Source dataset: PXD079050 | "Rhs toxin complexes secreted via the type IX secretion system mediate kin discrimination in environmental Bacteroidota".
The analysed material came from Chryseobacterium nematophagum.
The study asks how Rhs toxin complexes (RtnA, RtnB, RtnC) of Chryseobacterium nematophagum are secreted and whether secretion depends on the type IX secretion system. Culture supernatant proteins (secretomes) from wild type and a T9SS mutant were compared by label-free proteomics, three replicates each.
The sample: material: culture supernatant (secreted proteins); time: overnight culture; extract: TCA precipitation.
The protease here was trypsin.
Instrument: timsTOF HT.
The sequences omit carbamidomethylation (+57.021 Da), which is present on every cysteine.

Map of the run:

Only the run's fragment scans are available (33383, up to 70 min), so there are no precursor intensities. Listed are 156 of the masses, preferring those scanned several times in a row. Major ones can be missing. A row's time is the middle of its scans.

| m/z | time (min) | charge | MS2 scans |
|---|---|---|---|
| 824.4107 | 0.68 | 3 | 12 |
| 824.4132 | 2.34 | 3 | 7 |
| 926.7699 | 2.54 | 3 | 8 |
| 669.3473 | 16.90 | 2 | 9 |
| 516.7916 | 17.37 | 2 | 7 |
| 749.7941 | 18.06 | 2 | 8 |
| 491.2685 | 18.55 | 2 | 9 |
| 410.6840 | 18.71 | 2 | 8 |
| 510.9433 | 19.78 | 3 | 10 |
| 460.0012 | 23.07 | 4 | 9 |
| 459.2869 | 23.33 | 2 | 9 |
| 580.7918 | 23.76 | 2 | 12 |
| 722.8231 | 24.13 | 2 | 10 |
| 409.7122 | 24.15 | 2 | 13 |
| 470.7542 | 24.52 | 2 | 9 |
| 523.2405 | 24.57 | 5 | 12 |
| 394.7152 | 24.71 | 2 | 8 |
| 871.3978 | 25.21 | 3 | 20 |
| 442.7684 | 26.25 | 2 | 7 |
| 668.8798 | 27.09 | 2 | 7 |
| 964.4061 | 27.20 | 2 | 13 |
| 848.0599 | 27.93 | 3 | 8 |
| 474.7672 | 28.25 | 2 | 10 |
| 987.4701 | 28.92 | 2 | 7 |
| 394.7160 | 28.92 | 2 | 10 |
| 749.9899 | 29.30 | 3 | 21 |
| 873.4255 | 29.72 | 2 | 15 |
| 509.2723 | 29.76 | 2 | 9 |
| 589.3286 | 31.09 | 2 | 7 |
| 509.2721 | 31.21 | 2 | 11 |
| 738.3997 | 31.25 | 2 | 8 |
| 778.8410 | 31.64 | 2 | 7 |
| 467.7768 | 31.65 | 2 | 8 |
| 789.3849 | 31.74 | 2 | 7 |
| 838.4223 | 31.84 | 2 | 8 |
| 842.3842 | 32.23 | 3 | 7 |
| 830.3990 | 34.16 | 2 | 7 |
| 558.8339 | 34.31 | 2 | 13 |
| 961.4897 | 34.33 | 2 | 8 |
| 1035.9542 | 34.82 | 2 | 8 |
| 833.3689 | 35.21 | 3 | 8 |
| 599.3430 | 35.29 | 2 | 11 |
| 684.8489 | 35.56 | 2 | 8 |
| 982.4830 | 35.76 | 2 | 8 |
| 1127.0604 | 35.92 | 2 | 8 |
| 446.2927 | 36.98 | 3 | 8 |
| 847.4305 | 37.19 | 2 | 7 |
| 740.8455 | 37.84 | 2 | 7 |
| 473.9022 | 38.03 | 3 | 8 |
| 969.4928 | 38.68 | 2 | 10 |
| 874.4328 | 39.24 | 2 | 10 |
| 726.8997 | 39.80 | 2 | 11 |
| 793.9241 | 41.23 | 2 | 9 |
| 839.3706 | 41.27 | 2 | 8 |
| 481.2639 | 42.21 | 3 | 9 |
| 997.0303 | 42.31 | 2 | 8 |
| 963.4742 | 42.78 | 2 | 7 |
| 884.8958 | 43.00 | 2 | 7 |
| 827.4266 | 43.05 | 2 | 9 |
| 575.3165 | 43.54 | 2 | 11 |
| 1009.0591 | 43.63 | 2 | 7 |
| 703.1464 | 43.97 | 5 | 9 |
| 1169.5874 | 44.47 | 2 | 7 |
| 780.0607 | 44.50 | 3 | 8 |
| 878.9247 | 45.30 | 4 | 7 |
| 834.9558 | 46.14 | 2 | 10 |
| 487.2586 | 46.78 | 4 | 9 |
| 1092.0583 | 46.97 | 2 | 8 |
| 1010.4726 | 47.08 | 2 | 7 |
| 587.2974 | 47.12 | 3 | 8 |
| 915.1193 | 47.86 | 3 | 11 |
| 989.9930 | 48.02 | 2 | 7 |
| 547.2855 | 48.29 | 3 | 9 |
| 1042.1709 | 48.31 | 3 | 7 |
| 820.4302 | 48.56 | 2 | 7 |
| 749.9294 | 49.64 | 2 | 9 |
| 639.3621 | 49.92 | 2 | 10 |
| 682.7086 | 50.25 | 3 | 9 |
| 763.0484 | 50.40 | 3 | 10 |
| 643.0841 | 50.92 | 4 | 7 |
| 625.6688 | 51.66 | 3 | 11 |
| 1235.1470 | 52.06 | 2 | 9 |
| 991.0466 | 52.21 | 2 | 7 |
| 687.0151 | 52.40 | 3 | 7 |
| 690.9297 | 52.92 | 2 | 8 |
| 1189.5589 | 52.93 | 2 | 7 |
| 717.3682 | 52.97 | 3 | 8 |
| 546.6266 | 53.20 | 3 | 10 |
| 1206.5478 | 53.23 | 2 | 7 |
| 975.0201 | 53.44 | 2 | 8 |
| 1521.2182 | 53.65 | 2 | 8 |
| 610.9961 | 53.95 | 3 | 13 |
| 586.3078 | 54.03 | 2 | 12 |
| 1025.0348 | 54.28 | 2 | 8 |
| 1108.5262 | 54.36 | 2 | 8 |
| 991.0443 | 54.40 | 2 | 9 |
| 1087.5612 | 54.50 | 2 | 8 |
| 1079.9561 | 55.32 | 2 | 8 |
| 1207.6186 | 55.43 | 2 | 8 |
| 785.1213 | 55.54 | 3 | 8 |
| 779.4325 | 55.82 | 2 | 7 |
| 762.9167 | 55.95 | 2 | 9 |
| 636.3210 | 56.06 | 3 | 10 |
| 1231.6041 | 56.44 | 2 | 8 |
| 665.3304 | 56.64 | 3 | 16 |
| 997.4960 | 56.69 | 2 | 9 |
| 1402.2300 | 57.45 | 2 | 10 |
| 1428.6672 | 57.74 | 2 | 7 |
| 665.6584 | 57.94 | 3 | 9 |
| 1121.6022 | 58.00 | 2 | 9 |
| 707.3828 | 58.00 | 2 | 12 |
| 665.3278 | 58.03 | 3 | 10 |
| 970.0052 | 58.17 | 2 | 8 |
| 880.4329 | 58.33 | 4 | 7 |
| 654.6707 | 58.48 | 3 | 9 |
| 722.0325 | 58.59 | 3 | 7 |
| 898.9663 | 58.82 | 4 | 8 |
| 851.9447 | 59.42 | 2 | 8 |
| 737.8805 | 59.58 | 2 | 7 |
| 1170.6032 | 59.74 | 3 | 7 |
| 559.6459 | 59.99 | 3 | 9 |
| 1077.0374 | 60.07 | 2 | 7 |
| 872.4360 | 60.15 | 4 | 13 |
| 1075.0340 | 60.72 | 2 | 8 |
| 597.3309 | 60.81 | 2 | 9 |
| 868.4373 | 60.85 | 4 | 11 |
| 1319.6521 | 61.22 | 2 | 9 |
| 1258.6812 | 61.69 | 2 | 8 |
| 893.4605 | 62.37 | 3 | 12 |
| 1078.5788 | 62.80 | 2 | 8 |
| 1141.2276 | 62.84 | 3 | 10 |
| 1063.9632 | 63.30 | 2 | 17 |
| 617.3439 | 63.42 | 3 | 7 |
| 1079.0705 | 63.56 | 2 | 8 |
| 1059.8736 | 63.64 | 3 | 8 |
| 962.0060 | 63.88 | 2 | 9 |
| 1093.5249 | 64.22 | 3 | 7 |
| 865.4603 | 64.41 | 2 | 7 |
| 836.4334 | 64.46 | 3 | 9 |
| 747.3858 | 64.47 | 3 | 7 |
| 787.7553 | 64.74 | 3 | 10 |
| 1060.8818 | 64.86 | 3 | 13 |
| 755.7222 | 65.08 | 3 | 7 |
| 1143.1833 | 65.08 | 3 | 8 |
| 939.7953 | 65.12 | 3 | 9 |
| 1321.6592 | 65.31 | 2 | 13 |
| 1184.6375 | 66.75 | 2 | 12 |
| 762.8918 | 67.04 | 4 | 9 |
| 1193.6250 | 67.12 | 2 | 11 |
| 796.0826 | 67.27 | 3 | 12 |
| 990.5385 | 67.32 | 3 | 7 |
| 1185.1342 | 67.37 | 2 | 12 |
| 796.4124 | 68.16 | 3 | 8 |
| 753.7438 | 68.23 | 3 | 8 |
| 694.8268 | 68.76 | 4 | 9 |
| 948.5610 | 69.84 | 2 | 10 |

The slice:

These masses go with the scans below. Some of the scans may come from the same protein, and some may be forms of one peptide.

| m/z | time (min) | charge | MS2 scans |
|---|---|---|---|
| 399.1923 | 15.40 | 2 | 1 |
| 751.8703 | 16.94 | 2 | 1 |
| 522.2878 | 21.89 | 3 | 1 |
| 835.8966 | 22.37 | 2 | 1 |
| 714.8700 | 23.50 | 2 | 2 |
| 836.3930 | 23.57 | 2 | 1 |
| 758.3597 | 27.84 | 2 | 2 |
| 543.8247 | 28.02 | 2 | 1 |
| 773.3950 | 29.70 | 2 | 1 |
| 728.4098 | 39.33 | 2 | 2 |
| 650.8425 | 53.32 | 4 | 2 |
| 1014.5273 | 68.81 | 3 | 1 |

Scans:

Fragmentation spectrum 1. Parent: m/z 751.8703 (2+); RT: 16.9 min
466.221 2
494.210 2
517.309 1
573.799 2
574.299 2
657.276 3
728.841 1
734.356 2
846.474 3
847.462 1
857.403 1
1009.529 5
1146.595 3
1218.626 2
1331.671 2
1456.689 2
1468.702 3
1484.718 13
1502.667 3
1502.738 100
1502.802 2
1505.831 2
Peaks accounted for: y5 at 517.309, y8 at 846.474, y9 at 1009.529, y10 at 1146.595, y10 2+ at 573.799, y12 at 1331.671, b5 at 494.210, b6 at 657.276, b8 at 857.403, parent at 1502.738, y10 2+ iso1 at 574.299
Assignment: GNNAHYSLEGQGKK (prob. 0.90)
Protein: Lipoprotein (D1632_14980, A0A3M7LA18)

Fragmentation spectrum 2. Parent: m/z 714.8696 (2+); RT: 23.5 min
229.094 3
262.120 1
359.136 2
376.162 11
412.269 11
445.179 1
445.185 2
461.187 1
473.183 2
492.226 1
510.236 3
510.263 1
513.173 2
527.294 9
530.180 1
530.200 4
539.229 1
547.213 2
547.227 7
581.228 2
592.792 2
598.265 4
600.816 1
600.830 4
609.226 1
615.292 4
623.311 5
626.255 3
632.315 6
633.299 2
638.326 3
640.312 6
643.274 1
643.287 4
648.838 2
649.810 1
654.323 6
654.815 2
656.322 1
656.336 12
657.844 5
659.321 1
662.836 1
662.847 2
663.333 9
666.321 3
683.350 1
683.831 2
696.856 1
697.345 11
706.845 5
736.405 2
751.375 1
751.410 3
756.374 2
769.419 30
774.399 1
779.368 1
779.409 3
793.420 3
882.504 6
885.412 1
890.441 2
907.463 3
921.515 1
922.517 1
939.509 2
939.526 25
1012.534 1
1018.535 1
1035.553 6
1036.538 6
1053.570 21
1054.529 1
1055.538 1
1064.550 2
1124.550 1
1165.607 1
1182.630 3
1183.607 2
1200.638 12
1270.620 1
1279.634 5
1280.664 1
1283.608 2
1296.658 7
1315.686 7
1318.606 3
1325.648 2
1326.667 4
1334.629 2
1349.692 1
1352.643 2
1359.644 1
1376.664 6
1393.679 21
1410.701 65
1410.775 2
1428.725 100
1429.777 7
Peaks accounted for: y3 at 412.269, y4 at 527.294, y5 at 656.336, y6 at 769.419, y7 at 882.504, y8 at 939.526, y9 at 1053.570, y10 at 1200.638, y10 2+ at 600.816, y11 2+ at 657.844, b2 at 229.094, b3 at 376.162, b5 at 547.227, y4-NH3 at 510.263, y5-H2O at 638.326, y6-H2O at 751.410, y8-H2O at 921.515, y9-H2O at 1035.553, y9-NH3 at 1036.538, y10-H2O at 1182.630, y10-NH3 at 1183.607, y11-H2O at 1296.658, y11-H2O 2+ at 648.838, b3-NH3 at 359.136, b4-NH3 at 473.183, b5-NH3 at 530.200, b6-NH3 at 643.287, b7-NH3 at 756.374, b8-NH3 at 885.412, b11-NH3 2+ at 633.299, parent at 1428.725, y8-H2O iso1 at 922.517
Assignment: NNFNGIIEDHKK (prob. 0.99)
Protein: Lipoprotein (D1632_14980, A0A3M7LA18)

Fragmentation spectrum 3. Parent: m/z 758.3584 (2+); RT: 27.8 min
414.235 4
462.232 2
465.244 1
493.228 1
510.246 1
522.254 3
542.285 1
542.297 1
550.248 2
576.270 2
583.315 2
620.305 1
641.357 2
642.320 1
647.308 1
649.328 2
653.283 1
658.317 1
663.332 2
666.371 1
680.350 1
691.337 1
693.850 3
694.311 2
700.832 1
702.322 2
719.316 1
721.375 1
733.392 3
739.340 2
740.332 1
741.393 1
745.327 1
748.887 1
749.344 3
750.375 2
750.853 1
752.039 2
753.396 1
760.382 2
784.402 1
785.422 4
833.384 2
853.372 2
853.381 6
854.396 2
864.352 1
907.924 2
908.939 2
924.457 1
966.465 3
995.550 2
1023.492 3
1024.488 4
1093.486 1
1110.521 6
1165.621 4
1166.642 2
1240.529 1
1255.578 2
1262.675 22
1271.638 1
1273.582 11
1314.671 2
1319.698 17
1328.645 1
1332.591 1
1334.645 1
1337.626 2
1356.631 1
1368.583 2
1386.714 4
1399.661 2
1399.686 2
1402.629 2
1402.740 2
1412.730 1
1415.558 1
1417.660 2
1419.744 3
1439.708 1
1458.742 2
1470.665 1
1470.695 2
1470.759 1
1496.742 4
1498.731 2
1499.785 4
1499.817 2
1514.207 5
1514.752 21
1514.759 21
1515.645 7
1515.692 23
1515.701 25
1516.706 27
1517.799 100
Peaks accounted for: y4 at 462.232, y5 at 576.270, y6 at 739.340, y7 at 853.381, y8 at 966.465, y9 at 1023.492, y10 at 1110.521, y11 at 1273.582, y12 at 1402.629, b4 at 493.228, b5 at 550.248, b6 at 663.332, b11 at 1255.578, y10-NH3 at 1093.486, a5 at 522.254, parent-H2O 2+ at 749.344, parent at 1515.701, y9 iso1 at 1024.488, parent iso1 at 1516.706
Assignment: IEYSGINYNSNNK (prob. 0.90)
Protein: Multidrug transporter (D1632_07335, A0A3M7LD96)

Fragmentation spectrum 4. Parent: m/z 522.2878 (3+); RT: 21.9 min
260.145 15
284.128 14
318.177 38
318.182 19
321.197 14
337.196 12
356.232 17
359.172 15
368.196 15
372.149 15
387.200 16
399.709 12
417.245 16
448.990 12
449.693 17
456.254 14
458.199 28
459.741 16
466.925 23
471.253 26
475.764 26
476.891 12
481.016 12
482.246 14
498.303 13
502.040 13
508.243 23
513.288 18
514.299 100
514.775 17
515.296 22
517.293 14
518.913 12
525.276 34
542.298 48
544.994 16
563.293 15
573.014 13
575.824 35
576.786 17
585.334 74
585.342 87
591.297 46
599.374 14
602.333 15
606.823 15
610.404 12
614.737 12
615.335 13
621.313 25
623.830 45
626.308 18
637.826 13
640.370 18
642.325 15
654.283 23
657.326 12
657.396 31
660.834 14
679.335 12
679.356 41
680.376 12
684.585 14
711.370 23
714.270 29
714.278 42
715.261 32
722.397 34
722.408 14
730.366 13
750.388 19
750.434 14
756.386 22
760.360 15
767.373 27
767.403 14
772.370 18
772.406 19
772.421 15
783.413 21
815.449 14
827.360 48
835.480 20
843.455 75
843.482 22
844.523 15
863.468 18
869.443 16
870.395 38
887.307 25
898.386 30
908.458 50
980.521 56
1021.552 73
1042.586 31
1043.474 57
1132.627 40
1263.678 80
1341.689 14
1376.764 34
Peaks accounted for: y3 at 318.177, y4 at 417.245, y5 at 514.299, y6 at 585.334, y7 at 722.397, y9 at 908.458, y10 at 1021.552, y12 at 1263.678, y13 at 1376.764, b6 at 657.396, b7 at 772.421, b8 at 843.455, b9 at 980.521, y12-NH3 2+ at 623.830, y13-NH3 2+ at 680.376, b6-NH3 at 640.370, b9-NH3 2+ at 482.246, b12-H2O 2+ at 615.335, int(NKID) at 471.253
Assignment: STINKIDAHAPVNGK (prob. 0.99)
Protein: Serine hydrolase (D1632_05160, A0A3M7LEA2)

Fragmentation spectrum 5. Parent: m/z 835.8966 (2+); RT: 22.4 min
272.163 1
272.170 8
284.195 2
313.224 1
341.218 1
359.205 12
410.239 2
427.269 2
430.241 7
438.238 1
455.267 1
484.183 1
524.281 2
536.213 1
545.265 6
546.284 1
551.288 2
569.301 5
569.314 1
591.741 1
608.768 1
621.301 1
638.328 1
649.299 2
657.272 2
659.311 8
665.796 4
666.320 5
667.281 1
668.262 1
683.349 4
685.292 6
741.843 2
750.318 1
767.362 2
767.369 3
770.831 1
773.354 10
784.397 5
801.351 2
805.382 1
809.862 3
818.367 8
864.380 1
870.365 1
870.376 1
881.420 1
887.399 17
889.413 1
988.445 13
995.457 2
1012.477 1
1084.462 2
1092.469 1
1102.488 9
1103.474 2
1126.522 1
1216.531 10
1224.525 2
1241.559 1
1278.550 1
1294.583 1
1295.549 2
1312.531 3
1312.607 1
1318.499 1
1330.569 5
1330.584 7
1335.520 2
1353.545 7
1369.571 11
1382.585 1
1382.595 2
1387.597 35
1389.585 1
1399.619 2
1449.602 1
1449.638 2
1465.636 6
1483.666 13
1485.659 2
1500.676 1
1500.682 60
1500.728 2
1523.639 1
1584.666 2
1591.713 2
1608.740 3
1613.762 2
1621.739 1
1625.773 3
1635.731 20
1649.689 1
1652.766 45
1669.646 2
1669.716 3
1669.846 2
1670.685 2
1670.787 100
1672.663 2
Peaks accounted for: y2 at 272.170, y3 at 359.205, y4 at 430.241, y5 at 545.265, y6 at 659.311, y7 at 773.354, y8 at 887.399, y9 at 988.445, y10 at 1102.488, y11 at 1216.531, y11 2+ at 608.768, y12 at 1330.569, y12 2+ at 665.796, y13 at 1387.597, y14 at 1500.676, y15 at 1613.762, b3 at 284.195, b4 at 341.218, b5 at 455.267, b6 at 569.301, b7 at 683.349, b8 at 784.397, b10 at 1012.477, b11 at 1126.522, b12 at 1241.559, b14 at 1399.619, y8-NH3 at 870.365, y12-NH3 2+ at 657.272, y13-H2O at 1369.571, y13-H2O 2+ at 685.292, y14-NH3 at 1483.666, y14-H2O 2+ at 741.843, b5-NH3 at 438.238, b6-H2O at 551.288, b7-NH3 at 666.320, b8-NH3 at 767.369, b9-NH3 at 881.420, b10-NH3 at 995.457, b12-NH3 at 1224.525, b13-H2O at 1294.583, b13-NH3 at 1295.549, b14-NH3 at 1382.595, a4 at 313.224, a5 at 427.269, parent at 1670.787
Assignment: GIIGNNNTNNNDASPR (prob. 0.99)
Protein: Multidrug transporter (D1632_07335, A0A3M7LD96)

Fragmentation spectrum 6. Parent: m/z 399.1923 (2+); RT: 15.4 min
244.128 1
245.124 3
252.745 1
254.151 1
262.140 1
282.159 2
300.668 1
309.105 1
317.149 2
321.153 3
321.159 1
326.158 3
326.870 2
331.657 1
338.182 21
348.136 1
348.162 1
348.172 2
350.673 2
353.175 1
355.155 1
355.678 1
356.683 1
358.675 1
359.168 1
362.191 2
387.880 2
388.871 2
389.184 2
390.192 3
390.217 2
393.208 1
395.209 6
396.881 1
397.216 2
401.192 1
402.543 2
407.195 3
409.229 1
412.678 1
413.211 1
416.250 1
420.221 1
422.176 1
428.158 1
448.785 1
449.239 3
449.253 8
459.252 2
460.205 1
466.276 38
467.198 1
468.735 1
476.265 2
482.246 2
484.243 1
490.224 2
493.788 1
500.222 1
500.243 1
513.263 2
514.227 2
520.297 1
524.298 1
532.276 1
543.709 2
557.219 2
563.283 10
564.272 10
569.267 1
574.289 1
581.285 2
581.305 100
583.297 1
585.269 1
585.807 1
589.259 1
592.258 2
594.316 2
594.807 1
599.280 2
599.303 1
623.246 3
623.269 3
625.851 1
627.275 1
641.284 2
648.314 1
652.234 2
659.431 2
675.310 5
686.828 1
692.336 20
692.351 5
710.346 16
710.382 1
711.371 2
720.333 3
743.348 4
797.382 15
Peaks accounted for: none
Assignment: unassigned

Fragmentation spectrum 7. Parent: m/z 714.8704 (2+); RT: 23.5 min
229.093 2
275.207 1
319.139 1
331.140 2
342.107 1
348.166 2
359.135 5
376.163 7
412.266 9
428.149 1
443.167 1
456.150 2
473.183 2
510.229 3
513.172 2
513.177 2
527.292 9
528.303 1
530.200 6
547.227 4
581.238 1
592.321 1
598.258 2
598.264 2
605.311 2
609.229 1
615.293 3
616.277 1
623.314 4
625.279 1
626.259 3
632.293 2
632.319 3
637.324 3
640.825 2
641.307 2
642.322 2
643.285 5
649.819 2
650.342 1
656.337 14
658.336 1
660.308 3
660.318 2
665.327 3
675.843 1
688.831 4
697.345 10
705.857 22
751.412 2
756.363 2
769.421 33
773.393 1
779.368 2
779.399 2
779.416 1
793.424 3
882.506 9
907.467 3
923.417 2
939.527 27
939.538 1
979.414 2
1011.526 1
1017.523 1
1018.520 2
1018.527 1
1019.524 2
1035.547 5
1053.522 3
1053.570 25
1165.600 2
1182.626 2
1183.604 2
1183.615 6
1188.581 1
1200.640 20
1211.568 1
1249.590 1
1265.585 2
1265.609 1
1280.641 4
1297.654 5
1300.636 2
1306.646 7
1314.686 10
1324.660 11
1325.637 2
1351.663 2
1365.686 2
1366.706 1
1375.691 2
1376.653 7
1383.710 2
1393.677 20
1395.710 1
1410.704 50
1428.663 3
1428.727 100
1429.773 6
The same precursor as scan 2 and at about the same time. Recurring here: that scan's y3, y4, y5, y6, y7, y8, y9 and y10.
Peaks accounted for: y2 at 275.207, y3 at 412.266, y4 at 527.292, y5 at 656.337, y6 at 769.421, y7 at 882.506, y8 at 939.527, y9 at 1053.570, y10 at 1200.640, y11 at 1314.686, b2 at 229.093, b3 at 376.163, b5 at 547.227, b6 at 660.308, b7 at 773.393, y6-H2O at 751.412, y9-H2O at 1035.547, y10-H2O at 1182.626, y10-NH3 at 1183.615, y11-NH3 at 1297.654, b3-NH3 at 359.135, b4-NH3 at 473.183, b5-NH3 at 530.200, b6-NH3 at 643.285, b7-NH3 at 756.363, b11-NH3 at 1265.585, a3 at 348.166, a6 at 632.319, parent-H2O 2+ at 705.857, parent at 1428.727, int(FNG) at 319.139, int(EDHK) at 510.229
Assignment: NNFNGIIEDHKK (prob. 0.99)
Protein: Lipoprotein (D1632_14980, A0A3M7LA18)

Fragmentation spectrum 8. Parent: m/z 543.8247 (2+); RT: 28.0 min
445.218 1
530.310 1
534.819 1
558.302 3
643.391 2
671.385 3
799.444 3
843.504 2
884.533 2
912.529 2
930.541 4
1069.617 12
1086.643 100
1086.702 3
Peaks accounted for: y5 at 643.391, b5 at 558.302, b6 at 671.385, b8 at 912.529, a5 at 530.310, a8 at 884.533, parent-H2O 2+ at 534.819, parent at 1086.643
Assignment: KMALNLLQR (prob. 0.80)
Protein: Uncharacterized protein (D1631_06345, A0A3M7TDB1), if the peptide is right

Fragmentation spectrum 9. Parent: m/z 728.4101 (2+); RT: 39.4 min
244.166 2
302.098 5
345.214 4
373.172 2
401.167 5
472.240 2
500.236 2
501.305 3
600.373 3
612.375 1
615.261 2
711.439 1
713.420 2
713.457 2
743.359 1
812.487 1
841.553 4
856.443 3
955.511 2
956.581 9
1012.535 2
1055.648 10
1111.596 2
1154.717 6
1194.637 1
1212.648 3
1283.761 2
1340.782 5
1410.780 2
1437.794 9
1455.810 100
Peaks accounted for: none
Assignment: not identified

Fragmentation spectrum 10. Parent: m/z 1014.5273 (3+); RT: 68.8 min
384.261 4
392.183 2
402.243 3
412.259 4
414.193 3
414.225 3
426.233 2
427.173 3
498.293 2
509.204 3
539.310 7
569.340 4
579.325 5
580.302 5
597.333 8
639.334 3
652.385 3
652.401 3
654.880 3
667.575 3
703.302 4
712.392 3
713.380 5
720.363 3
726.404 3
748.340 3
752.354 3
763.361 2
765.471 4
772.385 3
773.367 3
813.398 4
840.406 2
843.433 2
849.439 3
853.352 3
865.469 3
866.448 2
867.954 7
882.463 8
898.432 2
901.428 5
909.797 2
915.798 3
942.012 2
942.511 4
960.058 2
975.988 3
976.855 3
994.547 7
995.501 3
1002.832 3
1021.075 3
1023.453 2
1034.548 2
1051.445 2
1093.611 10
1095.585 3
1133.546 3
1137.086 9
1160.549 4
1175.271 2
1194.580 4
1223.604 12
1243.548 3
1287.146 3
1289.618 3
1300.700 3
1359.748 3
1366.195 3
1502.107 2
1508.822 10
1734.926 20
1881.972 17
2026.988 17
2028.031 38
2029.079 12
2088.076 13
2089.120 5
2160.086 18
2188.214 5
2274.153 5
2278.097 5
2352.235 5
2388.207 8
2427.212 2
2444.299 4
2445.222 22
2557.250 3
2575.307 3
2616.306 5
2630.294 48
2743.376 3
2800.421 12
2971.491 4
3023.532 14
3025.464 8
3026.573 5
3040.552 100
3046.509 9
Peaks accounted for: y3 at 402.243, y4 at 539.310, y5 at 652.385, y6 at 765.471, y8 at 994.547, y9 at 1093.611, y13 2+ at 726.404, y14 at 1508.822, y16 at 1734.926, y16 2+ at 867.954, y17 at 1881.972, y18 at 2029.079, y19 at 2160.086, y20 2+ at 1137.086, y21 at 2388.207, y22 at 2445.222, y23 2+ at 1287.146, y24 at 2630.294, y25 at 2743.376, y26 at 2800.421, b5 at 412.259, b7 at 597.333, b10 at 882.463, y22-H2O at 2427.212, b7-H2O at 579.325, b7-NH3 at 580.302, b9-NH3 at 752.354, b11-H2O at 995.501, b13-H2O at 1289.618, a5 at 384.261, a7 at 569.340
Assignment: AGLGLGQGDLMFFPEGGSLTVNDIIHNIR (prob. 0.99)
Protein: Serine hydrolase (D1632_05160, A0A3M7LEA2)

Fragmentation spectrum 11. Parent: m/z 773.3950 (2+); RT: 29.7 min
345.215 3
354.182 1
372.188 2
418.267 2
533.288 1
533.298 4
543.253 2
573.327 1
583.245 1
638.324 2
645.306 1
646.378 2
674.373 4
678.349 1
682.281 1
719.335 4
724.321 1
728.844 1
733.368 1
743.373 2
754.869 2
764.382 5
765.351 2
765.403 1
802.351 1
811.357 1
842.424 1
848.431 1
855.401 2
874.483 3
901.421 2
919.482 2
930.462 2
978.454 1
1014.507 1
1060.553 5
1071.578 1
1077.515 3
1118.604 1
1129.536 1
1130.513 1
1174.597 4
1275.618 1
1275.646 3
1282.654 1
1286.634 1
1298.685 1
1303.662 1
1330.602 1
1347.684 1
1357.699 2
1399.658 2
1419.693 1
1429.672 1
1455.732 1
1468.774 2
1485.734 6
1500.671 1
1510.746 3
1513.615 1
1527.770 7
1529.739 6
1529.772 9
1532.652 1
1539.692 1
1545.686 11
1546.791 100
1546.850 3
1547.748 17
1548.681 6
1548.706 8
Peaks accounted for: y3 at 345.215, y5 at 573.327, y6 at 674.373, y8 at 874.483, y10 at 1060.553, y11 at 1174.597, y12 at 1275.646, y12 2+ at 638.324, b4 at 372.188, b6 at 543.253, b14 at 1399.658, y13-NH3 at 1357.699, b4-H2O at 354.182, parent-H2O 2+ at 764.382
Assignment: GNVTNGETVTLDPTK (prob. 0.90)
Protein: Multidrug transporter (D1632_07335, A0A3M7LD96)

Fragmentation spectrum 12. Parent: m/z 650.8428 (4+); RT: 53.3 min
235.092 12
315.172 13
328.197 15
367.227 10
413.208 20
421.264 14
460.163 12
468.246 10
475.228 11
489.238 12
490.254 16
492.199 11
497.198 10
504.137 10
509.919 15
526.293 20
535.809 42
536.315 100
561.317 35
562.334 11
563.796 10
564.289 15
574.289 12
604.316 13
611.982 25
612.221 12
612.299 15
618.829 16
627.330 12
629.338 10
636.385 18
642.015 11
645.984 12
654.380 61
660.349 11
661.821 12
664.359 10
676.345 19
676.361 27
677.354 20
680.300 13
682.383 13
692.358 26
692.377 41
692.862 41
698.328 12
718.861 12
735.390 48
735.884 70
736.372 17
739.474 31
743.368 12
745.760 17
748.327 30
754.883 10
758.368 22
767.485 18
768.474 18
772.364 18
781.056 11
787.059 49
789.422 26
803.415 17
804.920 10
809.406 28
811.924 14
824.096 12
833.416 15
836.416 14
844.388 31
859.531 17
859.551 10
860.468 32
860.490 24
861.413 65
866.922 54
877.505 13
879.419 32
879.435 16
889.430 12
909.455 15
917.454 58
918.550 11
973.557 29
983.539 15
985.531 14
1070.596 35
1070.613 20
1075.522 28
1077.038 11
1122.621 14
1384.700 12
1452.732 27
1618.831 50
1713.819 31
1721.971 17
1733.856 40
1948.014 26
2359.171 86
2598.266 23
Peaks accounted for: y7 at 859.531, y9 2+ at 561.317, y10 2+ at 618.829, y11 2+ at 692.358, y12 2+ at 735.884, y13 2+ at 809.406, y14 2+ at 866.922, y15 2+ at 917.454, y20 at 2359.171, y20 3+ at 787.059, b6 at 654.380, b9 at 983.539, y7-H2O 2+ at 421.264, y12-H2O at 1452.732, int(PISDIT) at 627.330, y11 2+ iso1 at 692.862
Assignment: LKPISDITDFSFDFDDLDLKKK (prob. 0.90)
Protein: Serine hydrolase (D1632_05160, A0A3M7LEA2)
Likely interfering peptide: YGNTTAASIPIALSEAIEK (3+), giving y8 at 860.468, b9 at 879.419, y9 at 973.557, y10 at 1070.613

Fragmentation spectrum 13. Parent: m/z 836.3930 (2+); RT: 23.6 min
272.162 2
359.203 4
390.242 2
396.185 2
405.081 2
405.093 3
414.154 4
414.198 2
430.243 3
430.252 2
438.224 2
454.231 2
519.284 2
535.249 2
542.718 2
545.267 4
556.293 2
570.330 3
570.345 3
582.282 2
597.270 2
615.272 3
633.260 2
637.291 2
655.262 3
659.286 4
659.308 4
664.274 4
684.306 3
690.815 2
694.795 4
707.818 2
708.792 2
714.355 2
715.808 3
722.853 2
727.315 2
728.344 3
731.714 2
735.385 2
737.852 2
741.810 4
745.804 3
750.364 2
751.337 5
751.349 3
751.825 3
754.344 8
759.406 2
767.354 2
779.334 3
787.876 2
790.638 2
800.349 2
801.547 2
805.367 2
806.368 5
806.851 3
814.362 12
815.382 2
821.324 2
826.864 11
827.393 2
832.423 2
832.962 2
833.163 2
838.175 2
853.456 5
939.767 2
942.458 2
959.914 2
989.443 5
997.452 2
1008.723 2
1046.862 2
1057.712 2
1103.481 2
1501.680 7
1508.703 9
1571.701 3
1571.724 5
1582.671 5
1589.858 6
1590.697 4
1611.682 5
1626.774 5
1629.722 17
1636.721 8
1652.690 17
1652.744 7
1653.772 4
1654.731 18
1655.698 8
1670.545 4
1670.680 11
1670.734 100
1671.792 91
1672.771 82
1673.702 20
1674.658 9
Peaks accounted for: y3 at 359.203, y4 at 430.243, y5 at 545.267, y6 at 659.308, y9 at 989.443, y10 at 1103.481, y13 2+ at 694.795, y14 at 1501.680, y14 2+ at 751.337, b8-NH3 at 767.354, parent-H2O 2+ at 827.393
Assignment: GIIGNNNTNN[Deamidated]NDASPR (prob. 0.40); alternatively GIIGNNNTN[Deamidated]NNDASPR (prob. 0.20)
The peaks do not settle the modification site.
Protein: Multidrug transporter (D1632_07335, A0A3M7LD96), if the peptide is right

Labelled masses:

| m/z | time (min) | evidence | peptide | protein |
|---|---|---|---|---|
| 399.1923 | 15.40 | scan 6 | unknown | - |
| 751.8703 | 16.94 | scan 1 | GNNAHYSLEGQGKK | Lipoprotein (A0A3M7LA18) |
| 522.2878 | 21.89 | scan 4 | STINKIDAHAPVNGK | Serine hydrolase (A0A3M7LEA2) |
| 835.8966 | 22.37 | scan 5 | GIIGNNNTNNNDASPR | Multidrug transporter (A0A3M7LD96) |
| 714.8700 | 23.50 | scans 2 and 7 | NNFNGIIEDHKK | Lipoprotein (A0A3M7LA18) |
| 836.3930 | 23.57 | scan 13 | GIIGNNNTNN[Deamidated]NDASPR (only a guess) | Multidrug transporter (A0A3M7LD96), if the peptide is right |
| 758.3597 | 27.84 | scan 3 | IEYSGINYNSNNK | Multidrug transporter (A0A3M7LD96) |
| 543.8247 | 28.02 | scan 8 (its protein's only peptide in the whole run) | KMALNLLQR (uncertain) | Uncharacterized protein (A0A3M7TDB1), if the peptide is right (rests on one peptide) |
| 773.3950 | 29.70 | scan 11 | GNVTNGETVTLDPTK | Multidrug transporter (A0A3M7LD96) |
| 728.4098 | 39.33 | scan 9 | unknown | - |
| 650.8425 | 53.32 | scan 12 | LKPISDITDFSFDFDDLDLKKK | Serine hydrolase (A0A3M7LEA2) |
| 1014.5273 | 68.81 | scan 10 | AGLGLGQGDLMFFPEGGSLTVNDIIHNIR | Serine hydrolase (A0A3M7LEA2) |

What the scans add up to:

- Scans 1, 2 and 7: 2 peptides of Lipoprotein (D1632_14980, A0A3M7LA18). These scans cover residues 47-60 and 82-93 of its 145 residues.
- Scans 3, 5 and 11: 3 peptides of Multidrug transporter (D1632_07335, A0A3M7LD96). These scans cover residues 48-62, 169-181 and 257-272 of its 386 residues. Scan 13 may belong here too.
- Scans 4, 10 and 12: 3 peptides of Serine hydrolase (D1632_05160, A0A3M7LEA2). These scans cover residues 132-160, 220-234 and 493-514 of its 514 residues.